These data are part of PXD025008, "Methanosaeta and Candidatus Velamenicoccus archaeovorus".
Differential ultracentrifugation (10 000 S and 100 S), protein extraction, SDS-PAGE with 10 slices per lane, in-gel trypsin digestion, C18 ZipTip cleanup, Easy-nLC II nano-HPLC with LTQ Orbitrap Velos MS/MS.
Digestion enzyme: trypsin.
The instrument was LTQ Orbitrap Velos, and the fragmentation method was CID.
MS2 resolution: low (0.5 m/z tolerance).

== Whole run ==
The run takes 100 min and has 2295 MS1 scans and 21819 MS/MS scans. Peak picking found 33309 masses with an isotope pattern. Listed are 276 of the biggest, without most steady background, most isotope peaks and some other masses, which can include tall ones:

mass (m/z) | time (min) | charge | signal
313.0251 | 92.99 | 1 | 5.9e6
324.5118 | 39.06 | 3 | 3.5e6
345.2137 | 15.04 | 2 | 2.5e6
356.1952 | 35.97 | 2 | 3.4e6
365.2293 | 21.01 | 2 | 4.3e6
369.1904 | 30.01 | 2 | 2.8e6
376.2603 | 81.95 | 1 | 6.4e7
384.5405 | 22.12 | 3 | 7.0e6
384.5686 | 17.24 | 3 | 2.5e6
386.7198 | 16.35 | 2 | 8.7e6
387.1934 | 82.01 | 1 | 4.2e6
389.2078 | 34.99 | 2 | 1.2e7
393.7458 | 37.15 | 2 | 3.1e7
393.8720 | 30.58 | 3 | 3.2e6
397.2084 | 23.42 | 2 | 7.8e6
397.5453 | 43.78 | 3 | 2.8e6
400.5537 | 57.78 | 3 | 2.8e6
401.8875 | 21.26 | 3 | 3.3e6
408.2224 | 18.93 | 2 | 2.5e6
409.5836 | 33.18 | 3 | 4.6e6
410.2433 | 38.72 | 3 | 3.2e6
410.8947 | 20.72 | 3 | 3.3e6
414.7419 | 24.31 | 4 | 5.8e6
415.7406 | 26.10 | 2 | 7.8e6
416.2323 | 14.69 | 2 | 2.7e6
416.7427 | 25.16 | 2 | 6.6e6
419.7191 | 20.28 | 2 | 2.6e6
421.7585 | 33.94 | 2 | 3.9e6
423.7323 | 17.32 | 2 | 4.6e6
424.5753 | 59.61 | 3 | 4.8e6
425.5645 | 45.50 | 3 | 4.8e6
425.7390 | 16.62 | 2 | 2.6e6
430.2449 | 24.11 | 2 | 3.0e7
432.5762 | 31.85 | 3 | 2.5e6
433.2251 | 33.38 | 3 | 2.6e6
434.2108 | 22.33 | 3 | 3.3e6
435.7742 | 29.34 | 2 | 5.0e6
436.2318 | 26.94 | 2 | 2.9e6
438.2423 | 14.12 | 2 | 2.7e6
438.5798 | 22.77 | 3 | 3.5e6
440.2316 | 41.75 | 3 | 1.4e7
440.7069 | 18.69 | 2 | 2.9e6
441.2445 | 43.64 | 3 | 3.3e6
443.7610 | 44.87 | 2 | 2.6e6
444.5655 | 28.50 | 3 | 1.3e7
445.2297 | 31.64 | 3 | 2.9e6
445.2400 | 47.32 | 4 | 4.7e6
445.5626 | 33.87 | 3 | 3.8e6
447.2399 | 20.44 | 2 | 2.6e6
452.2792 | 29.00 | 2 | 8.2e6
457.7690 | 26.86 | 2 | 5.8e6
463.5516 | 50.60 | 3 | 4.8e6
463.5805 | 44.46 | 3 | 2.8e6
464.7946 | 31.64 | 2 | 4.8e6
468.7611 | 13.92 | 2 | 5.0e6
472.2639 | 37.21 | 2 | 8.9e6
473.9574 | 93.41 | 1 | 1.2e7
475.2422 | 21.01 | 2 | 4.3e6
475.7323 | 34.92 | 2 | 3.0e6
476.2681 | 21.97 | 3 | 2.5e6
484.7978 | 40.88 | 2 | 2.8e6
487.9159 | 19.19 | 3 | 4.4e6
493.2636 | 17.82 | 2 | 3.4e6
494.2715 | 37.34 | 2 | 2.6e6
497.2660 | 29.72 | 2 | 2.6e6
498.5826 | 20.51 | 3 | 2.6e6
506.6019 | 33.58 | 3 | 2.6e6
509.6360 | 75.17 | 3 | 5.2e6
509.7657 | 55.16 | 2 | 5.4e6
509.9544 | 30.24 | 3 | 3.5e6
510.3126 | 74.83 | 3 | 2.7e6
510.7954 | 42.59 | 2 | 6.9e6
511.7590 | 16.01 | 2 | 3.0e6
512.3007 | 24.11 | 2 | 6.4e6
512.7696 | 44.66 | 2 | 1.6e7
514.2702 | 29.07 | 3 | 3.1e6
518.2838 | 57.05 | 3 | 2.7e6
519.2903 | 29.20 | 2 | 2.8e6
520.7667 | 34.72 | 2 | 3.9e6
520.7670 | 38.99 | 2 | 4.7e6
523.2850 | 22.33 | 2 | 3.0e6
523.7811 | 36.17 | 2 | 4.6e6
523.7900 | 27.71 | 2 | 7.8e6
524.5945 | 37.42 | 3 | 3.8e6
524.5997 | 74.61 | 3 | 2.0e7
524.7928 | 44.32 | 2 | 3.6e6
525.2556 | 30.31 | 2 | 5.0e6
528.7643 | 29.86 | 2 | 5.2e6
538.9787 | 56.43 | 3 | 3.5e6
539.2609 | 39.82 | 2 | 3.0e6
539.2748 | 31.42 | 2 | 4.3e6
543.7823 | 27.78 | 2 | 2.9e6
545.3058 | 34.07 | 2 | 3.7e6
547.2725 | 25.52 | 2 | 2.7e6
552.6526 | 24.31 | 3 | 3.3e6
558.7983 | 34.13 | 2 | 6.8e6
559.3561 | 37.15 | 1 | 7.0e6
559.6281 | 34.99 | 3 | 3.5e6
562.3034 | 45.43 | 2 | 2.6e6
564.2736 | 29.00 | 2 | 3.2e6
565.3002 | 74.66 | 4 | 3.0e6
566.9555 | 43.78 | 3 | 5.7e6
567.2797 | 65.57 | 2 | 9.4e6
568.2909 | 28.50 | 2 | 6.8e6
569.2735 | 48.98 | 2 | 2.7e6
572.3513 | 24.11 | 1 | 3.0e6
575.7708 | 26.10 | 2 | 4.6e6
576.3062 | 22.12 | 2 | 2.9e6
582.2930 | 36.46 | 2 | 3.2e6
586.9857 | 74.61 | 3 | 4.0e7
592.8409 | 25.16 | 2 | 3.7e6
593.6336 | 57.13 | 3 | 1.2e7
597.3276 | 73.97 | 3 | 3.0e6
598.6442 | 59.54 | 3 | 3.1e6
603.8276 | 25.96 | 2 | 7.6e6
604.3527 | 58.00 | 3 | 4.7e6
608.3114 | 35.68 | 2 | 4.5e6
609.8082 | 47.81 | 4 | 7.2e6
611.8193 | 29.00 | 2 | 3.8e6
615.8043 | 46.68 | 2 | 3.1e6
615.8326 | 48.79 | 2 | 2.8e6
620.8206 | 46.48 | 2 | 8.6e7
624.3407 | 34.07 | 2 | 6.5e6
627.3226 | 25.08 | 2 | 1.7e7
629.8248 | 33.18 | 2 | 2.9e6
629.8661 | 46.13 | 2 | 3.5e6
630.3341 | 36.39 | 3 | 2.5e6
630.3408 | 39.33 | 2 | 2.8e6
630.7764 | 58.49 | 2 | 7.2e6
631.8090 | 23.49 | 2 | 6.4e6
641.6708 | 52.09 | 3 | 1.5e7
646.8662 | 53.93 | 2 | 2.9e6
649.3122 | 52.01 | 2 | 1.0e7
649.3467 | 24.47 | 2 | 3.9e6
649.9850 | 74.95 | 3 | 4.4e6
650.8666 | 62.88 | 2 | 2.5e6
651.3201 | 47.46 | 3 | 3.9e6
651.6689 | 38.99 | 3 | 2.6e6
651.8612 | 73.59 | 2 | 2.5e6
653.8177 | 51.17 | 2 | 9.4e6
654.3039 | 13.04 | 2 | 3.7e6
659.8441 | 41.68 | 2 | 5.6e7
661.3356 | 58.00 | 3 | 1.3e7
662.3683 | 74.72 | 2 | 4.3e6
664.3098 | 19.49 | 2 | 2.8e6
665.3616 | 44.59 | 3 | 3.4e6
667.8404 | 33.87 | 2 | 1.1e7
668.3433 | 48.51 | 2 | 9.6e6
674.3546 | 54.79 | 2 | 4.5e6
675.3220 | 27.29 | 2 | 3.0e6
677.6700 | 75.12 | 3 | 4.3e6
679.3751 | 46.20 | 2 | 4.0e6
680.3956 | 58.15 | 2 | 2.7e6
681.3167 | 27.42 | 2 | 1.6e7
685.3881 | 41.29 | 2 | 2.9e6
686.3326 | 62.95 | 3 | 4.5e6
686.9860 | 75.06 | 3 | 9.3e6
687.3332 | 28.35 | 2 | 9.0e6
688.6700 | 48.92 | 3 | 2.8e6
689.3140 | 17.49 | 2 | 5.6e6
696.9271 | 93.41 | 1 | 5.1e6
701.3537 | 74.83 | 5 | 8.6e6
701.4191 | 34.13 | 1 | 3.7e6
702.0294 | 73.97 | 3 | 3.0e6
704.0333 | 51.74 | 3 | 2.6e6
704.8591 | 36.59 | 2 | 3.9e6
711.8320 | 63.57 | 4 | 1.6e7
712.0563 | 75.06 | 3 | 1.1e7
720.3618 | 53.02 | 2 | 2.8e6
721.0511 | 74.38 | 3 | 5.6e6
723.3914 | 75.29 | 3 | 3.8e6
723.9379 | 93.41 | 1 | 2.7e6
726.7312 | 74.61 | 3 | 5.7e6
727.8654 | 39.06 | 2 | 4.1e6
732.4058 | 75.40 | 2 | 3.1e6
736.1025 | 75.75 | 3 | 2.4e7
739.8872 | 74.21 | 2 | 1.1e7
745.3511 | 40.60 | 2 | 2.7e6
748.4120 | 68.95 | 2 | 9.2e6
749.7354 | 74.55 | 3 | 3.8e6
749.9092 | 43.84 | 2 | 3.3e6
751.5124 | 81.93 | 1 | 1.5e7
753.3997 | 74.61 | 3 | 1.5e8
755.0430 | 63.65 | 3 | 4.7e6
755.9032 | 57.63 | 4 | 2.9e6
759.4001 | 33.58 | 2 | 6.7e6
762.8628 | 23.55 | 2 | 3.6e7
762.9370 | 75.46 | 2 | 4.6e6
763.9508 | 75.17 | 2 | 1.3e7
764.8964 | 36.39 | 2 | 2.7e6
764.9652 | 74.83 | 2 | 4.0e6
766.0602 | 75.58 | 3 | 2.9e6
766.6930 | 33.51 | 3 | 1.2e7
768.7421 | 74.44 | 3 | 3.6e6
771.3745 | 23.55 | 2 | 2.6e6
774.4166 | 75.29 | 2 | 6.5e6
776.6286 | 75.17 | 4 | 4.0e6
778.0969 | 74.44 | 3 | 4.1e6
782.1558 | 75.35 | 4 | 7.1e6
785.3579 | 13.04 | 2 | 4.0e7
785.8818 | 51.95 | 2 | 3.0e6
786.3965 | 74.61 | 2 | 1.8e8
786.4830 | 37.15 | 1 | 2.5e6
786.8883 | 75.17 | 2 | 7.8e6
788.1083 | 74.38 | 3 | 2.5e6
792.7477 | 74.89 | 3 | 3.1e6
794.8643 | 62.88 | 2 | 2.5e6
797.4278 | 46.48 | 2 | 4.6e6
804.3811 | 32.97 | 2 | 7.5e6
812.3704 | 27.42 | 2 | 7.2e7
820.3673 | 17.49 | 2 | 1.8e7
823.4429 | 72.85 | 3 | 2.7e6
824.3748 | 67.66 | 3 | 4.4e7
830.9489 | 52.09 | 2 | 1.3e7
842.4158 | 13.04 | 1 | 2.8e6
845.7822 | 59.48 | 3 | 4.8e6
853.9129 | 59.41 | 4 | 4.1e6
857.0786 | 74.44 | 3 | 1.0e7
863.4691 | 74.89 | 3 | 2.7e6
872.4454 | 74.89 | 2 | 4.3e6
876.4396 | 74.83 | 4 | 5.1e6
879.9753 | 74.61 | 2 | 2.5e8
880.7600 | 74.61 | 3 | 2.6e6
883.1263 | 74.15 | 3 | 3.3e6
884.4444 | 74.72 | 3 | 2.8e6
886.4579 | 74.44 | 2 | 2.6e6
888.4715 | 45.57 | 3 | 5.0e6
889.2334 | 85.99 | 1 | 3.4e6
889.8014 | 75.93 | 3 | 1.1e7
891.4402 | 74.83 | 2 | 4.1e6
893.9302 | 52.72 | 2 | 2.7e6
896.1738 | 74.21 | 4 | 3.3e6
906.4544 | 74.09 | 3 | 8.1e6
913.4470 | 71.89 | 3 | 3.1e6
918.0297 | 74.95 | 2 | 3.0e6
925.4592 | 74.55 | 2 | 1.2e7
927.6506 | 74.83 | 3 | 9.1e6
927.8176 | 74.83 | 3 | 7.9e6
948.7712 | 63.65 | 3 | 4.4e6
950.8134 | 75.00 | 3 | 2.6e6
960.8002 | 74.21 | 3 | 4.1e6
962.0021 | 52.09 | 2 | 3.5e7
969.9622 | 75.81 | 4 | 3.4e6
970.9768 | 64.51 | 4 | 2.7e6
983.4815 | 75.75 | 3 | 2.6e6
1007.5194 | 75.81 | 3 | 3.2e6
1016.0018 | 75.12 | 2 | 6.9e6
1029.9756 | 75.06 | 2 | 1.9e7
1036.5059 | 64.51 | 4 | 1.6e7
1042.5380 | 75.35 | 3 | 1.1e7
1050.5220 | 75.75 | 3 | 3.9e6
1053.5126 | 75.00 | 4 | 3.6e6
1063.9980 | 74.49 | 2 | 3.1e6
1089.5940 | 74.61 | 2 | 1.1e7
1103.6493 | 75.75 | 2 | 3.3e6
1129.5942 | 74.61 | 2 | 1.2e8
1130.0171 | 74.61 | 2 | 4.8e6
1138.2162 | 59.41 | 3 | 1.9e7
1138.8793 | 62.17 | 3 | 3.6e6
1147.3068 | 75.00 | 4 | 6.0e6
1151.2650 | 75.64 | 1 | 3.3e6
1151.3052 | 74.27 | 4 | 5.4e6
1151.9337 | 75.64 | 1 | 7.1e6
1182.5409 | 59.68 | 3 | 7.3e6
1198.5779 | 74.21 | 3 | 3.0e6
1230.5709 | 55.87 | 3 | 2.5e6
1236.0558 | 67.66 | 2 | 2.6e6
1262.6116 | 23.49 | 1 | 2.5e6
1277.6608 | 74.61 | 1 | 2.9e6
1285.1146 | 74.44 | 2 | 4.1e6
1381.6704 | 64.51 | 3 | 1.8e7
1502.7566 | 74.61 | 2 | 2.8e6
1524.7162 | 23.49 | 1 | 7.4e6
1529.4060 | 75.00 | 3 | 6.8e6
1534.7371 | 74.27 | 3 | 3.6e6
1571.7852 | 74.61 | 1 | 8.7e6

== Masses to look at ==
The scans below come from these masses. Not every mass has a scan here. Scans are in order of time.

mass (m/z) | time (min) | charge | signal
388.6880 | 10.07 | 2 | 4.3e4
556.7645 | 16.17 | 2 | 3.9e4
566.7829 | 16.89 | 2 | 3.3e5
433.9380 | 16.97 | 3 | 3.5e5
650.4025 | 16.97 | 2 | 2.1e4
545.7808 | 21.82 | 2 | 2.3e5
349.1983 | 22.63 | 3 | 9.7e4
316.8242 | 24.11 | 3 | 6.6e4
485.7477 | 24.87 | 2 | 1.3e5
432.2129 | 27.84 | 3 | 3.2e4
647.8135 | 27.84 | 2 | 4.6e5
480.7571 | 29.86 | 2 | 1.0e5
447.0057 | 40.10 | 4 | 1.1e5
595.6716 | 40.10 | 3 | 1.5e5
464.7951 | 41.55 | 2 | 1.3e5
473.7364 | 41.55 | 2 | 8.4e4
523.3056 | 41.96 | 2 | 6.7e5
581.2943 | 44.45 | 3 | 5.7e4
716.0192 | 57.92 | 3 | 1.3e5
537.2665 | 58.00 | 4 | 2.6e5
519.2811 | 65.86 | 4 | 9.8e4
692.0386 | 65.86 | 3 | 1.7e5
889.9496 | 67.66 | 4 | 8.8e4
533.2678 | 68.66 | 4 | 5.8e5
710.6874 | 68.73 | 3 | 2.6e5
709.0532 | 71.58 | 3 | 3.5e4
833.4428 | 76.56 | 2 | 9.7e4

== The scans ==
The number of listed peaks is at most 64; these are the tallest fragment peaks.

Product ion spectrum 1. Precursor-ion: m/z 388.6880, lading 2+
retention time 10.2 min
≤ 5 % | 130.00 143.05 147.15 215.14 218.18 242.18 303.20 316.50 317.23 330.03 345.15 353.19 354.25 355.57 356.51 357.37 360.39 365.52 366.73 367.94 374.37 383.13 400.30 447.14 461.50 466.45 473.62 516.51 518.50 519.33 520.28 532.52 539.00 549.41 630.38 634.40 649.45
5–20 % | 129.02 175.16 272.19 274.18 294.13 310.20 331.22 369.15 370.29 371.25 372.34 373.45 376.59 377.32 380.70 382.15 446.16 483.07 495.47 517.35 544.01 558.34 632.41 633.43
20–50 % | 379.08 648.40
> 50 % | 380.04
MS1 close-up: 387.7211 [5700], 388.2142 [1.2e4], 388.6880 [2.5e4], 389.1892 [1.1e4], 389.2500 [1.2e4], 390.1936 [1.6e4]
Sequence: unidentified

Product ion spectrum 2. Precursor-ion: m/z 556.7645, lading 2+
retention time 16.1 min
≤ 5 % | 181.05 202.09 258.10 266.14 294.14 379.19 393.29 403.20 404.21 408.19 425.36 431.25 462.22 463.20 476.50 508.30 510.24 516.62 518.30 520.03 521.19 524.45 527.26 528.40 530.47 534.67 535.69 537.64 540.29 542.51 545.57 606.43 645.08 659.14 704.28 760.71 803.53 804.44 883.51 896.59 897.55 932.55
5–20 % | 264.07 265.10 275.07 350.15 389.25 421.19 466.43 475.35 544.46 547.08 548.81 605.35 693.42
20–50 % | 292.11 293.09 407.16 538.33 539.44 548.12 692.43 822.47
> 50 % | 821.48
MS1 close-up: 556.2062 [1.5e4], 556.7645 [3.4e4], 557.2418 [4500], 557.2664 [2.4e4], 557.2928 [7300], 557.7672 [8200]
Sequence: YQESSETIR
Certainty: confident, 99%
Ions assigned: a2 (264.07) | b2-NH3 (275.07) | b2 (292.11) | y3 (389.25) | a3 (393.29) | b3-H2O (403.20) | b3 (421.19) | y8²⁺ (475.35) | b4 (508.30) | y4 (518.30) | p-H2O²⁺ (548.12) | y5 (605.35) | y5 isotope (606.43) | y6 (692.43) | y6 isotope (693.42) | y7 (821.48) | y7 isotope (822.47) | y8-NH3 (932.55)

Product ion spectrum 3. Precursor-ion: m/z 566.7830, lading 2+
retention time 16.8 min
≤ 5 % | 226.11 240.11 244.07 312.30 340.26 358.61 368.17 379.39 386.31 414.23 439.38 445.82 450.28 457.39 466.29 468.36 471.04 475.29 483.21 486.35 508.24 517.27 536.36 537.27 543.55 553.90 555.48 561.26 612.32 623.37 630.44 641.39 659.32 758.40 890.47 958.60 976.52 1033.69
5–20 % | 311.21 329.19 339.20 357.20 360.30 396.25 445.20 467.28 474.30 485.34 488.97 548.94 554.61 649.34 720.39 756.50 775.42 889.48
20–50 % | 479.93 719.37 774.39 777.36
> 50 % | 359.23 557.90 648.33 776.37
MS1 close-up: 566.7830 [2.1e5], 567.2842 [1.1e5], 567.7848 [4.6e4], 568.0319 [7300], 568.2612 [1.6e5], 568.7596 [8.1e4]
Sequence: VGSIGASSDPSR
Certainty: confident, 99%
Ions assigned: b3-H2O (226.11) | b3 (244.07) | a4 (329.19) | b4-H2O (339.20) | b4 (357.20) | y3 (359.23) | a5 (386.31) | b5-H2O (396.25) | b5 (414.23) | b6-H2O (467.28) | b6-H2O isotope (468.36) | y4 (474.30) | y4 isotope (475.29) | y10-H2O²⁺ (479.93) | b6 (485.34) | b6 isotope (486.35) | y10²⁺ (488.97) | y11²⁺ (517.27) | p-H2O²⁺ (557.90) | y5 (561.26) | b8-H2O (641.39) | y6 (648.33) | y6 isotope (649.34) | b8 (659.32) | y7 (719.37) | y7 isotope (720.39) | y8-H2O (758.40) | b9 (774.39) | b9 isotope (775.42) | y8 (776.37) | y8 isotope (777.36) | y9 (889.48) | y9 isotope (890.47) | y10 (976.52)

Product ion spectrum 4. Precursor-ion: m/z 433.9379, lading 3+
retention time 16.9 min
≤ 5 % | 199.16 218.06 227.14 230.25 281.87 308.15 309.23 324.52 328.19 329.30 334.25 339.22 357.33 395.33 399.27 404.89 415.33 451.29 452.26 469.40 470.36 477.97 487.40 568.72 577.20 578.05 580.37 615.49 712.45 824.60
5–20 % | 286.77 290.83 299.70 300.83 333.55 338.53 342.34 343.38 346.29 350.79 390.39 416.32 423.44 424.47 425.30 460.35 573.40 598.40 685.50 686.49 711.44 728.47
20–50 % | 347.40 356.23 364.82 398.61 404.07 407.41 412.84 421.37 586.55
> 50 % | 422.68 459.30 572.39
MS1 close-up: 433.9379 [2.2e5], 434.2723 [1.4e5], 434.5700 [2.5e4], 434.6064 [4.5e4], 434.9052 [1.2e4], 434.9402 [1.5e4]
Sequence: KKTEQLILQAK
Certainty: confident, 99%
Ions assigned: y2 (218.06) | y5²⁺ (286.77) | y3 (346.29) | b6²⁺ (364.82) | y7²⁺ (407.41) | b7²⁺ (421.37) | y4 (459.30) | y4 isotope (460.35) | b8²⁺ (477.97) | b4 (487.40) | y5 (572.39) | y5 isotope (573.40) | y10²⁺ (586.55) | b5 (615.49) | y6 (685.50) | y6 isotope (686.49) | b6 (728.47)

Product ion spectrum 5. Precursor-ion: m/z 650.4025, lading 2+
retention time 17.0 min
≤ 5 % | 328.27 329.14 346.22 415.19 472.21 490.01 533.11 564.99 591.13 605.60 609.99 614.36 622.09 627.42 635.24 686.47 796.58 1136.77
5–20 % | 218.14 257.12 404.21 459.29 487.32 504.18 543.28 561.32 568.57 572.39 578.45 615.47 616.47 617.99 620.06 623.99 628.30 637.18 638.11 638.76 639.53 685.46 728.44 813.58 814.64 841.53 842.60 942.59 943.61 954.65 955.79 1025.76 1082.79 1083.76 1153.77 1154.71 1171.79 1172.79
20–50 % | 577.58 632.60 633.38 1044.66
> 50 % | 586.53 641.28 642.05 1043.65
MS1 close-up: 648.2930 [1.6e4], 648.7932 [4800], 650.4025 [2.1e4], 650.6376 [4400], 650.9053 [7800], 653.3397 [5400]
Same neutral mass as scan 4, at another charge and at about the same time. The peaks in common include that scan's b5, b6, y2, y3, y4, y5, y6 and y10²⁺.
Sequence: KKTEQLILQAK
Certainty: confident, 99%
Ions assigned: y2 (218.14) | b2 (257.12) | y3-H2O (328.27) | y3 (346.22) | y4 (459.29) | b4 (487.32) | y5 (572.39) | b10²⁺ or y10-H2O²⁺ (577.58) | y10²⁺ (586.53) | b5 (615.47) | p-H2O²⁺ (641.28) | y6 (685.46) | y6 isotope (686.47) | b6 (728.44) | y7-NH3 (796.58) | y7 (813.58) | y7 isotope (814.64) | b7 (841.53) | b7 isotope (842.60) | y8 (942.59) | y8 isotope (943.61) | b8 (954.65) | b8 isotope (955.79) | y9 (1043.65) | y9 isotope (1044.66) | b9 (1082.79) | b9 isotope (1083.76) | b10-NH3 (1136.77) | b10 (1153.77) | y10 (1171.79) | y10 isotope (1172.79)

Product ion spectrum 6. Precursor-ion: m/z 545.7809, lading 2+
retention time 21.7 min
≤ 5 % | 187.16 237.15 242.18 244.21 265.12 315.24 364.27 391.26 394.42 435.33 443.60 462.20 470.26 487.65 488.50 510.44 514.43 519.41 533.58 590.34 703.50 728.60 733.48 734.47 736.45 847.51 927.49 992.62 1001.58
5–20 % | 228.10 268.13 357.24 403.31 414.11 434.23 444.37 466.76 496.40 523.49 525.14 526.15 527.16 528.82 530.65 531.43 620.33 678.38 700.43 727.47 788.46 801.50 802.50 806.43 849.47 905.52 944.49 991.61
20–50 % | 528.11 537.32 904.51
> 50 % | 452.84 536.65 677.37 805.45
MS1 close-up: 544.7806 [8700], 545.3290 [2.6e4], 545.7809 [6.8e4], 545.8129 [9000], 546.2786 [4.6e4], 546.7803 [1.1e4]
Sequence: VSVQENC[Propionamide]LK
Certainty: probable, 90%
Ions assigned: b2 (187.16) | y2-H2O (242.18) | b3-H2O (268.13) | y6²⁺ (403.31) | y3 (434.23) | y7²⁺ (452.84) | y8²⁺ (496.40) | p-H2O²⁺ (536.65) | y5 (677.37) | y5 isotope (678.38) | y6-NH3 (788.46) | y6 (805.45) | y6 isotope (806.43) | y7 (904.51) | y7 isotope (905.52) | b8-NH3 (927.49) | b8 (944.49) | y8 (991.61) | y8 isotope (992.62)

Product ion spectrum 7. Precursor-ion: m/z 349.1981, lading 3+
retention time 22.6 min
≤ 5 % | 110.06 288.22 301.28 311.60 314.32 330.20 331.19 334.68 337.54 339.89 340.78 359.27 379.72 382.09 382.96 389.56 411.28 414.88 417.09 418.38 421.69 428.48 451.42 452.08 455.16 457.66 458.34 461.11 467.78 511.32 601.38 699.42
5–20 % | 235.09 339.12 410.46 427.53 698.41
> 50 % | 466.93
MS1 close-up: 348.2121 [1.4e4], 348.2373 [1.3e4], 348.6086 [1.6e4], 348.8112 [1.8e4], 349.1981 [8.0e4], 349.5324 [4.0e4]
Sequence: IPHPPSEIR
Certainty: confident, 99%
Ions assigned: y2 (288.22) | y5²⁺ (301.28) | b3-H2O (330.20) | y7²⁺ (418.38) | b8-H2O²⁺ (427.53) | y8²⁺ (466.93) | y5 (601.38) | y6 (698.41) | y6 isotope (699.42)

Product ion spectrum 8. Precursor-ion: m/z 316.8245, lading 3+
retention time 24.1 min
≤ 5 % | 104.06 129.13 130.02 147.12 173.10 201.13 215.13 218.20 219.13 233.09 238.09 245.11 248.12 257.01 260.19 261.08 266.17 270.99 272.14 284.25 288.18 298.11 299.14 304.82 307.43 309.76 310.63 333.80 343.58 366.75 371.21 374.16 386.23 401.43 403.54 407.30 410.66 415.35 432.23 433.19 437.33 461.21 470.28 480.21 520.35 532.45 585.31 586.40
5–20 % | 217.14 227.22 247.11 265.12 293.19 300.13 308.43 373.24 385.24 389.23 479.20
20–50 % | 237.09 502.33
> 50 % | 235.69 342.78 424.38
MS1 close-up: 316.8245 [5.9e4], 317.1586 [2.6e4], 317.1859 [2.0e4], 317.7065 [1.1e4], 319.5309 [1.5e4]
Sequence: TYVDWHK
Certainty: confident, 99%
Ions assigned: y1 (147.12) | y3²⁺ (235.69) | a2 (237.09) | b2-H2O (247.11) | b2 (265.12) | y4²⁺ (293.19) | y5²⁺ (342.78) | y6²⁺ (424.38) | y3 (470.28) | b4 (479.20) | b4 isotope (480.21) | y4 (585.31) | y4 isotope (586.40)

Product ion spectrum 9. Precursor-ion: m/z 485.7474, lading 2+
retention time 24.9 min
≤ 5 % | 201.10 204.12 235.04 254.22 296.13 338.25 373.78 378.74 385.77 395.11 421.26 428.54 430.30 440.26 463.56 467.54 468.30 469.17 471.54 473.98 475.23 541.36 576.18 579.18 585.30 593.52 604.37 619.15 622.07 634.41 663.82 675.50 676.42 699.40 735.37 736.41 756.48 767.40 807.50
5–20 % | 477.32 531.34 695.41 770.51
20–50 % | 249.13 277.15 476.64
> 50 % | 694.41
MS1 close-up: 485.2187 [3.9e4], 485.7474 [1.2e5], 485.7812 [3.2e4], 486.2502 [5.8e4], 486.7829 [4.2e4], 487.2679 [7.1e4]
Sequence: YIYTPEGK
Certainty: confident, 99%
Ions assigned: a2 (249.13) | b2 (277.15) | y4 (430.30) | b3 (440.26) | p-H2O²⁺ (476.64) | y5 (531.34) | y6-H2O (676.42) | y6 (694.41) | y6 isotope (695.41)

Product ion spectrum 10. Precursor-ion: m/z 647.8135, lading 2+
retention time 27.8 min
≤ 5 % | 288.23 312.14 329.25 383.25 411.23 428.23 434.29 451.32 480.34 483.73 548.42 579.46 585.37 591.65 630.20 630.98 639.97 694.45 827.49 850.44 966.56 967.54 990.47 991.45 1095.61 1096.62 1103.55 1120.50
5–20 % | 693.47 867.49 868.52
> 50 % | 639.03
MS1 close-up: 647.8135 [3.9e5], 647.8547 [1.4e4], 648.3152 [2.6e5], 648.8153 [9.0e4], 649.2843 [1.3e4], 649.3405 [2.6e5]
Sequence: QAEVC[Propionamide]NQYLR
Certainty: confident, 99%
Ions assigned: y2 (288.23) | b3-NH3 (312.14) | b3 (329.25) | b4-NH3 (411.23) | y3 (451.32) | y7²⁺ (483.73) | y4 (579.46) | p-H2O²⁺ (639.03) | y5 (693.47) | y5 isotope (694.45) | b7-NH3 (827.49) | y6 (867.49) | y6 isotope (868.52) | y7 (966.56) | y7 isotope (967.54) | b8-NH3 (990.47) | b8-NH3 isotope (991.45) | y8 (1095.61) | y8 isotope (1096.62)

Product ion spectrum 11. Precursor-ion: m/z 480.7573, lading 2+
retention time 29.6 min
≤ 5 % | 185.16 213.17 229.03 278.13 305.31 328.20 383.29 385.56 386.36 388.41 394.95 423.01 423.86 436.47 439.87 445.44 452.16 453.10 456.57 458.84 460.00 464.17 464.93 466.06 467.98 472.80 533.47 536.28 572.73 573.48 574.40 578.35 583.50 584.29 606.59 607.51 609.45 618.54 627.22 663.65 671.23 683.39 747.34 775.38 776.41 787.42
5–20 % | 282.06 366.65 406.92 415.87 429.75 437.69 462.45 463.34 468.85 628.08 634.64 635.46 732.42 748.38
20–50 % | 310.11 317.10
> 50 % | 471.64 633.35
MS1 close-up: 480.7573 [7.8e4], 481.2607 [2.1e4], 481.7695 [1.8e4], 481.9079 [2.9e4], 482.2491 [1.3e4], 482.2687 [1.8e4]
Sequence: EVVPELM[Oxidation]K
Certainty: likely, 70%
Ions assigned: b3-H2O (310.11) | y5²⁺ (317.10) | b3 (328.20) | p-H2O²⁺ (471.64) | y5 (633.35) | y6 (732.42)

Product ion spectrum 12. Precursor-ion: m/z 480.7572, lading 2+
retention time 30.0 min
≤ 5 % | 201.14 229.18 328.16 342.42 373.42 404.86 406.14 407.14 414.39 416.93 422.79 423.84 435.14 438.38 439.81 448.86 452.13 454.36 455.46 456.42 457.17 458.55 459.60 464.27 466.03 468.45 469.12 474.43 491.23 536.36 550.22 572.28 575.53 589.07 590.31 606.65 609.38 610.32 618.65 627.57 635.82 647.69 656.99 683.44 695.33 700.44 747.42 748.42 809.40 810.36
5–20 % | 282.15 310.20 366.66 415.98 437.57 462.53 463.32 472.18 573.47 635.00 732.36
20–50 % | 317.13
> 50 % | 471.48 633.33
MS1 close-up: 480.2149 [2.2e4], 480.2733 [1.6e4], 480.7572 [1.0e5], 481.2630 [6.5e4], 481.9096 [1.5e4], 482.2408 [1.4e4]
Sequence: EVVPELM[Oxidation]K
Certainty: likely, 70%
Ions assigned: b2 (229.18) | b3-H2O (310.20) | y5²⁺ (317.13) | b3 (328.16) | p-H2O²⁺ (471.48) | y5 (633.33) | y6 (732.36)

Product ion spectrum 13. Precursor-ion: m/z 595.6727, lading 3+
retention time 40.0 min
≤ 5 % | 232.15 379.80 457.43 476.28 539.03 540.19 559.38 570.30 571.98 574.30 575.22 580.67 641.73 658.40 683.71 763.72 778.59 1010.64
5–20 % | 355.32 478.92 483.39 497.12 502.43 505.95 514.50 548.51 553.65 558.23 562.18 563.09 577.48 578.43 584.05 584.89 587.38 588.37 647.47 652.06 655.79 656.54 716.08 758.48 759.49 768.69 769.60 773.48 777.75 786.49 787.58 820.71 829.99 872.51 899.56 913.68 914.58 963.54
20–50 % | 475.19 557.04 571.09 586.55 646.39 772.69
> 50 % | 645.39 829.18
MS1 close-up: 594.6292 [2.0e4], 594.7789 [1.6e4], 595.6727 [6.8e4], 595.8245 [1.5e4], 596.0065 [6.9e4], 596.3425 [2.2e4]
Sequence: KILKPEGFNIGINEGR
Certainty: confident, 99%
Ions assigned: y2 (232.15) | b3 (355.32) | y7²⁺ (379.80) | y4 (475.19) | y4 isotope (476.28) | b4 (483.39) | b9²⁺ (514.50) | y10²⁺ (539.03) | y5-H2O (570.30) | b10²⁺ (571.09) | y5 (588.37) | y6 (645.39) | y6 isotope (646.39) | y12²⁺ (652.06) | y13²⁺ (716.08) | y7 (758.48) | y7 isotope (759.49) | y14²⁺ (772.69) | b14²⁺ (777.75) | y15²⁺ (829.18) | y8 (872.51) | b8 (913.68) | b9-NH3 (1010.64)

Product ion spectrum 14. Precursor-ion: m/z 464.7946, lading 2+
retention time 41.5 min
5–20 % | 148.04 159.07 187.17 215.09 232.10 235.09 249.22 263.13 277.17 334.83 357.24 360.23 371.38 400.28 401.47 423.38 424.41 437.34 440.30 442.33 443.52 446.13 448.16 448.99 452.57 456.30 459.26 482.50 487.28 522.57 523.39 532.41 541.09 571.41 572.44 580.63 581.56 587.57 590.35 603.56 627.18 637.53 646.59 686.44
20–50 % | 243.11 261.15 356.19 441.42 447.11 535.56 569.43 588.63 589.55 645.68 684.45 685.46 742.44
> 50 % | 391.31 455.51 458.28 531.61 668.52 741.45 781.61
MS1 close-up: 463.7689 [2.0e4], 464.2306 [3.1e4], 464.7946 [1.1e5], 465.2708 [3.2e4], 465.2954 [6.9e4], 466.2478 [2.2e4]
Sequence: DLKLVVNK
Certainty: probable, 95%
Ions assigned: y2-H2O (243.11) | y2 (261.15) | y3 (360.23) | p-H2O²⁺ (455.51) | b5 (569.43) | b6 (668.52)

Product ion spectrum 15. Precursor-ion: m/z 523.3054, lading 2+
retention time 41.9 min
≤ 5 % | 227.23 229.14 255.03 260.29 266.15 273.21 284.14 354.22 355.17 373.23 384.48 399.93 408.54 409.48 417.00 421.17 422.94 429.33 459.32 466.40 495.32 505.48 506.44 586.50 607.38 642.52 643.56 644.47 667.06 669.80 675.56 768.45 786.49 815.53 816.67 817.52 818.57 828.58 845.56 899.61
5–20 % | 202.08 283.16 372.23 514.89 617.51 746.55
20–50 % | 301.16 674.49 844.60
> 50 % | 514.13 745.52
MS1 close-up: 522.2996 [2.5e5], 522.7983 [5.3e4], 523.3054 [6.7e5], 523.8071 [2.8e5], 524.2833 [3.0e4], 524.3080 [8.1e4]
Sequence: NSVAGPFIIK
Certainty: confident, 99%
Ions assigned: b2 (202.08) | y2 (260.29) | a3 (273.21) | b3-H2O (283.16) | b3 (301.16) | b4-NH3 (355.17) | b4 (372.23) | b4 isotope (373.23) | y8²⁺ (422.94) | y9²⁺ (466.40) | p-H2O²⁺ (514.13) | y5 (617.51) | y6 (674.49) | y6 isotope (675.56) | y7 (745.52) | y7 isotope (746.55) | b8-H2O (768.45) | b8 (786.49) | y8 (844.60) | y8 isotope (845.56) | b9 (899.61)

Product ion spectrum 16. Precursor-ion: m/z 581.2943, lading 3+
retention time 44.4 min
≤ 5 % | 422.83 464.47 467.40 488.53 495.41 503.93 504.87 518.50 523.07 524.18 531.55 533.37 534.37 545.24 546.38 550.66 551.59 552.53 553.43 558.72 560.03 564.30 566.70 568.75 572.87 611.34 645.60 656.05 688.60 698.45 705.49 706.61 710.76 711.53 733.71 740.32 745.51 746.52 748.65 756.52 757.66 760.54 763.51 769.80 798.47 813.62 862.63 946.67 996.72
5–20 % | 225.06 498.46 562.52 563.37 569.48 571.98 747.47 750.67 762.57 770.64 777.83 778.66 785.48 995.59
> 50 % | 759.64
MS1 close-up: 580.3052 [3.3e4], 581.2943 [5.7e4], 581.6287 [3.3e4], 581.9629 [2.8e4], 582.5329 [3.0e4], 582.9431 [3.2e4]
Sequence: SHPMFFPLSEHTIAK
Certainty: confident, 99%
Ions assigned: b2 (225.06) | y5 (569.48) | y10²⁺ (571.98) | y6 (698.45) | b6 (747.47) | b6 isotope (748.65) | y13²⁺ (759.64) | y7 (785.48) | y9 (995.59) | y9 isotope (996.72)

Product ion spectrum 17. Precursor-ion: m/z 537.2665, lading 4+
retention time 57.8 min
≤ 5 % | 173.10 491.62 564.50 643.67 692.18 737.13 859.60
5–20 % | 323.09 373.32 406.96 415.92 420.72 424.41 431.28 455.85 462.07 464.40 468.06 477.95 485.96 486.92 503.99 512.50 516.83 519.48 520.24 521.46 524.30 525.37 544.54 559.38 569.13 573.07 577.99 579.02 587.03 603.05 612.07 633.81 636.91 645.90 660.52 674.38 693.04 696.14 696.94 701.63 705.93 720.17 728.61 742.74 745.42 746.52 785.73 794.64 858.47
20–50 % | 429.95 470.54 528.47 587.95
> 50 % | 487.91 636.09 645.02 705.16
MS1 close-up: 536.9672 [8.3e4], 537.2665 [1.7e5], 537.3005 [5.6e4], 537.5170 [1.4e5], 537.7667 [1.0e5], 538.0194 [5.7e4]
Sequence: TKDTLDALNSILTDM[Oxidation]HEGR
Certainty: confident, 99%
Ions assigned: b3²⁺ (173.10) | b7²⁺ (373.32) | b8²⁺ (429.95) | y7²⁺ (431.28) | y12³⁺ (468.06) | b9²⁺ (486.92) | y8²⁺ (487.91) | y9²⁺ (544.54) | b5 (559.38) | b11-H2O²⁺ (577.99) | b11²⁺ (587.03) | y10²⁺ (587.95) | y11²⁺ (645.02) | b6 (674.38) | y12²⁺ (701.63) | y13²⁺ (737.13) | b7 (745.42) | b7 isotope (746.52) | y14²⁺ (794.64) | b8 (858.47) | b8 isotope (859.60)

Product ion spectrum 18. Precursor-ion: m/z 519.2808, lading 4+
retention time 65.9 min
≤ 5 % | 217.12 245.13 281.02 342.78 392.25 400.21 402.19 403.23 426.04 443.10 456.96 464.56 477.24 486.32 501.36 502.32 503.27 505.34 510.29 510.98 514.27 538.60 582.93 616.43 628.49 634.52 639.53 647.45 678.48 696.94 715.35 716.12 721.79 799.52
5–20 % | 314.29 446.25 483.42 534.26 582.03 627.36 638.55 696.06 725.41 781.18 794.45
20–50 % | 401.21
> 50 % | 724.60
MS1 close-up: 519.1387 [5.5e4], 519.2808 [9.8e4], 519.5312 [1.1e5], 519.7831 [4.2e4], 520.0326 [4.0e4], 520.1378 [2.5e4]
Sequence: REDILGDISQISEETLKK
Certainty: confident, 99%
Ions assigned: b5²⁺ (314.29) | b6²⁺ (342.78) | b7²⁺ (400.21) | b3 (401.21) | b3 isotope (402.19) | b8²⁺ (456.96) | y13³⁺ (483.42) | b4 (514.27) | y10²⁺ (582.03) | b5 (627.36) | b5 isotope (628.49) | y11²⁺ (638.55) | y12²⁺ (696.06) | y13²⁺ (724.60) | y14²⁺ (781.18) | b7 (799.52)

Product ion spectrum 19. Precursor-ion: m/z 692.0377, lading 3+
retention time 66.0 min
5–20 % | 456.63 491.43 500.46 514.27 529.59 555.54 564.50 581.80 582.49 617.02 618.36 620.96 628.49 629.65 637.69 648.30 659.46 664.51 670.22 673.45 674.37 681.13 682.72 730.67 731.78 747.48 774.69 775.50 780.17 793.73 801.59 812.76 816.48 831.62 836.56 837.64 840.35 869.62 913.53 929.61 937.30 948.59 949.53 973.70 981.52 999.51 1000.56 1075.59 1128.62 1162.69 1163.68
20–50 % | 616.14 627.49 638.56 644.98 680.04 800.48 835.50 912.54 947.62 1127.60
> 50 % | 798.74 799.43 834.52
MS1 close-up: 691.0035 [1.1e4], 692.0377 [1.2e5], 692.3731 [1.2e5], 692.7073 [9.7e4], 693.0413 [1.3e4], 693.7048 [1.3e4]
The same neutral mass as scan 18, at another charge and at about the same time. The peaks in common include scan 18's b4, b5, b7, y10²⁺ and y11²⁺.
Sequence: REDILGDISQISEETLKK
Certainty: confident, 99%
Ions assigned: b9-H2O²⁺ (491.43) | b9²⁺ (500.46) | b4 (514.27) | b10²⁺ (564.50) | y10²⁺ (581.80) | y5 (618.36) | b11²⁺ (620.96) | b5 (627.49) | b5 isotope (628.49) | y11²⁺ (638.56) | b12²⁺ (664.51) | y6 (747.48) | b14²⁺ (793.73) | b7 (799.43) | b7 isotope (800.48) | y7-H2O (816.48) | y7 (834.52) | y7 isotope (835.50) | y15²⁺ (837.64) | b8 (912.54) | b8 isotope (913.53) | y8-H2O (929.61) | y8 (947.62) | y8 isotope (948.59) | b9-H2O (981.52) | b9 (999.51) | b9 isotope (1000.56) | y9 (1075.59) | b10 (1127.60) | b10 isotope (1128.62) | y10 (1162.69) | y10 isotope (1163.68)

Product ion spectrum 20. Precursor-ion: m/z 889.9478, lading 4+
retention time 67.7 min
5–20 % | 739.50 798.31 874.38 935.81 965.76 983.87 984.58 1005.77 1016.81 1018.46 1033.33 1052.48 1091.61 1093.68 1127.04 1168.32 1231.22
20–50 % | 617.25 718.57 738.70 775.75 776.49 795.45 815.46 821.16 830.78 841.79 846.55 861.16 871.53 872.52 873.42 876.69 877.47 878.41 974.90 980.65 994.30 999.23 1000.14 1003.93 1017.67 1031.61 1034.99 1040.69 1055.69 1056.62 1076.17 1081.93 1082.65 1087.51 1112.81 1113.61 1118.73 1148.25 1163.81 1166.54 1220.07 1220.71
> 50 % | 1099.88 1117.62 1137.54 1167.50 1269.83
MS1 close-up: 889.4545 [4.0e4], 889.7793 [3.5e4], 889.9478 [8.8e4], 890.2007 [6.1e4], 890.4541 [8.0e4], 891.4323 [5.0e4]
Sequence: AMQDLGFEKGDANVLALTDAGHAIVDGQTSQAAIK via the M+1 peak
Certainty: probable, 85%
Ions assigned: y6 (617.25) | y7 (718.57) | b15²⁺ (795.45) | y17²⁺ (841.79) | y8 (846.55) | b29³⁺ (980.65) | y20²⁺ (983.87) | y21²⁺ (1040.69) | y32³⁺ or b32³⁺ (1076.17) | b33³⁺ (1099.88) | y11 (1117.62) | y11 isotope (1118.73) | b34³⁺ (1137.54) | b23²⁺ (1163.81) | b24²⁺ (1220.07) | b25²⁺ (1269.83)

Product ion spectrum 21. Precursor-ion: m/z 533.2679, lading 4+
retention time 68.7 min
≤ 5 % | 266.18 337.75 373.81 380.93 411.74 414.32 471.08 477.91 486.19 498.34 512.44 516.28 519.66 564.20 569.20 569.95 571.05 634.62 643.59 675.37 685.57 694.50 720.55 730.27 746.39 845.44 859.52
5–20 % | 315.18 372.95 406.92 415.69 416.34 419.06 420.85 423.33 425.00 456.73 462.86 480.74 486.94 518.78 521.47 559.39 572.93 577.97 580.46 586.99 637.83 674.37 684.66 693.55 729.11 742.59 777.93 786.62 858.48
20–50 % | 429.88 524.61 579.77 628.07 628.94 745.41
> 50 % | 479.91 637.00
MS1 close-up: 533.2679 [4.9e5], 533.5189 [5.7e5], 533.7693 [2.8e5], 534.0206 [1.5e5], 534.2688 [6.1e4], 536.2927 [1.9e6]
Compared with scan 17, this peptide measures about 15.99 Da lighter. Recurring here: that scan's b5, b6, b7, b8, b8²⁺, b9²⁺ and b11²⁺. Moved by the same mass, divided by the ion's charge: scan 17's y7²⁺ to 423.33, y8²⁺ to 479.91, y10²⁺ to 579.77, y11²⁺ to 637.00, y12²⁺ to 693.55.
Sequence: TKDTLDALNSILTDMHEGR
Certainty: confident, 99%
Ions assigned: y5²⁺ (315.18) | y7²⁺ (423.33) | y11³⁺ (425.00) | b8²⁺ (429.88) | y8²⁺ (479.91) | b9²⁺ (486.94) | y4 (498.34) | b10-H2O²⁺ (521.47) | y14³⁺ (524.61) | b5 (559.39) | b11-H2O²⁺ (577.97) | y10²⁺ (579.77) | b11²⁺ (586.99) | y11²⁺ (637.00) | b6 (674.37) | b6 isotope (675.37) | y12²⁺ (693.55) | y13²⁺ (729.11) | b14-H2O²⁺ (742.59) | b7 (745.41) | b7 isotope (746.39) | y14²⁺ (786.62) | y7 (845.44) | b8 (858.48) | b8 isotope (859.52)

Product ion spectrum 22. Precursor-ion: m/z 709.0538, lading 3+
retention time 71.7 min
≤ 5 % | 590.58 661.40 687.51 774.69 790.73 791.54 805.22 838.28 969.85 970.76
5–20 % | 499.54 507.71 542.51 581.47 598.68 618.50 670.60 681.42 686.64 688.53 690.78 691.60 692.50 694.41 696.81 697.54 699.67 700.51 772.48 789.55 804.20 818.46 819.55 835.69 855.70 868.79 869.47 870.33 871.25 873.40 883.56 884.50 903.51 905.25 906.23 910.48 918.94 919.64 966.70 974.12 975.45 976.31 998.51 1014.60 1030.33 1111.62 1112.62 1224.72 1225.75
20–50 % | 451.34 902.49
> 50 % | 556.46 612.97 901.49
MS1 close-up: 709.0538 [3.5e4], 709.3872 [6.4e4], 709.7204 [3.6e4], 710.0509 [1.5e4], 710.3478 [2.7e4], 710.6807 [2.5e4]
Sequence: KVVEEDAINILPVWMVNR
Certainty: confident, 99%
Ions assigned: y7²⁺ (451.34) | b10²⁺ (556.46) | b11²⁺ (612.97) | b12²⁺ (661.40) | b14²⁺ (804.20) | y14²⁺ (835.69) | b15²⁺ (869.47) | y7-H2O (883.56) | b8 (884.50) | y7 (901.49) | y7 isotope (902.49) | b16²⁺ (918.94) | b9 (998.51) | y8 (1014.60) | b10 (1111.62) | b10 isotope (1112.62) | b11 (1224.72) | b11 isotope (1225.75)

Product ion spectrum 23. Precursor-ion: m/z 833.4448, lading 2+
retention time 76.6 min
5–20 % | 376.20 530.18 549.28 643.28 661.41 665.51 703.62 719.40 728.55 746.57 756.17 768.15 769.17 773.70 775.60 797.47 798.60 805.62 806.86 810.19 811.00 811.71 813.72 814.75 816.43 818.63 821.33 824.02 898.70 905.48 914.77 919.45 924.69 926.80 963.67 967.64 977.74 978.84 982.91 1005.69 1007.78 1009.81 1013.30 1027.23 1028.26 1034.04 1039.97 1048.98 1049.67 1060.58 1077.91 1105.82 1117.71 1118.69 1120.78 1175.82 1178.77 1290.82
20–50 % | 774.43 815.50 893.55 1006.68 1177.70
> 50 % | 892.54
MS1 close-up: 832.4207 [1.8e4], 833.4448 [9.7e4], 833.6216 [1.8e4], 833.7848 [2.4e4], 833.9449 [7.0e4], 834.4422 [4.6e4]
Sequence: MPFLGDIPFVGGLFR
Certainty: confident, 99%
Ions assigned: b3 (376.20) | y5 (549.28) | b6 (661.41) | y13²⁺ (719.40) | y14²⁺ (768.15) | b7 (774.43) | b7 isotope (775.60) | y8 (892.54) | y8 isotope (893.55) | y9 (1005.69) | b10 (1117.71) | y10 (1120.78) | y11 (1177.70) | y11 isotope (1178.77) | y12 (1290.82)

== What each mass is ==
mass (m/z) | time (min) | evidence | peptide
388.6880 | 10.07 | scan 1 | unknown
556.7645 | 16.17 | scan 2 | YQESSETIR
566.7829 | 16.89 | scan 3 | VGSIGASSDPSR
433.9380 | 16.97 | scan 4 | KKTEQLILQAK
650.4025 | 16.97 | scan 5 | KKTEQLILQAK
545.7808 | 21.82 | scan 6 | VSVQENC[Propionamide]LK
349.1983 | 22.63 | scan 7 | IPHPPSEIR
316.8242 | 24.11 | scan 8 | TYVDWHK
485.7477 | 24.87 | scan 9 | YIYTPEGK
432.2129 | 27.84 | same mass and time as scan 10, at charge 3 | QAEVC[Propionamide]NQYLR
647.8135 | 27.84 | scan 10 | QAEVC[Propionamide]NQYLR
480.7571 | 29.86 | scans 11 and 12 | EVVPELM[Oxidation]K (uncertain)
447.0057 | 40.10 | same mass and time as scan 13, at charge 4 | KILKPEGFNIGINEGR
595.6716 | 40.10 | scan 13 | KILKPEGFNIGINEGR
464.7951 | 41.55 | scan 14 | DLKLVVNK
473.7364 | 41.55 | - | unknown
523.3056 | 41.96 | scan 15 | NSVAGPFIIK
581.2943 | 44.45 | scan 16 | SHPMFFPLSEHTIAK
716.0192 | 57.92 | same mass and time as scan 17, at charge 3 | TKDTLDALNSILTDM[Oxidation]HEGR
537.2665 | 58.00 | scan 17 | TKDTLDALNSILTDM[Oxidation]HEGR
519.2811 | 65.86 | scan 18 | REDILGDISQISEETLKK
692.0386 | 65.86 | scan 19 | REDILGDISQISEETLKK
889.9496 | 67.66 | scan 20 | AMQDLGFEKGDANVLALTDAGHAIVDGQTSQAAIK via the M+1 peak
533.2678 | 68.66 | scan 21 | TKDTLDALNSILTDMHEGR
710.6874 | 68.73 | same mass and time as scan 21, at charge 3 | TKDTLDALNSILTDMHEGR
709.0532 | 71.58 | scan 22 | KVVEEDAINILPVWMVNR
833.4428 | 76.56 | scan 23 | MPFLGDIPFVGGLFR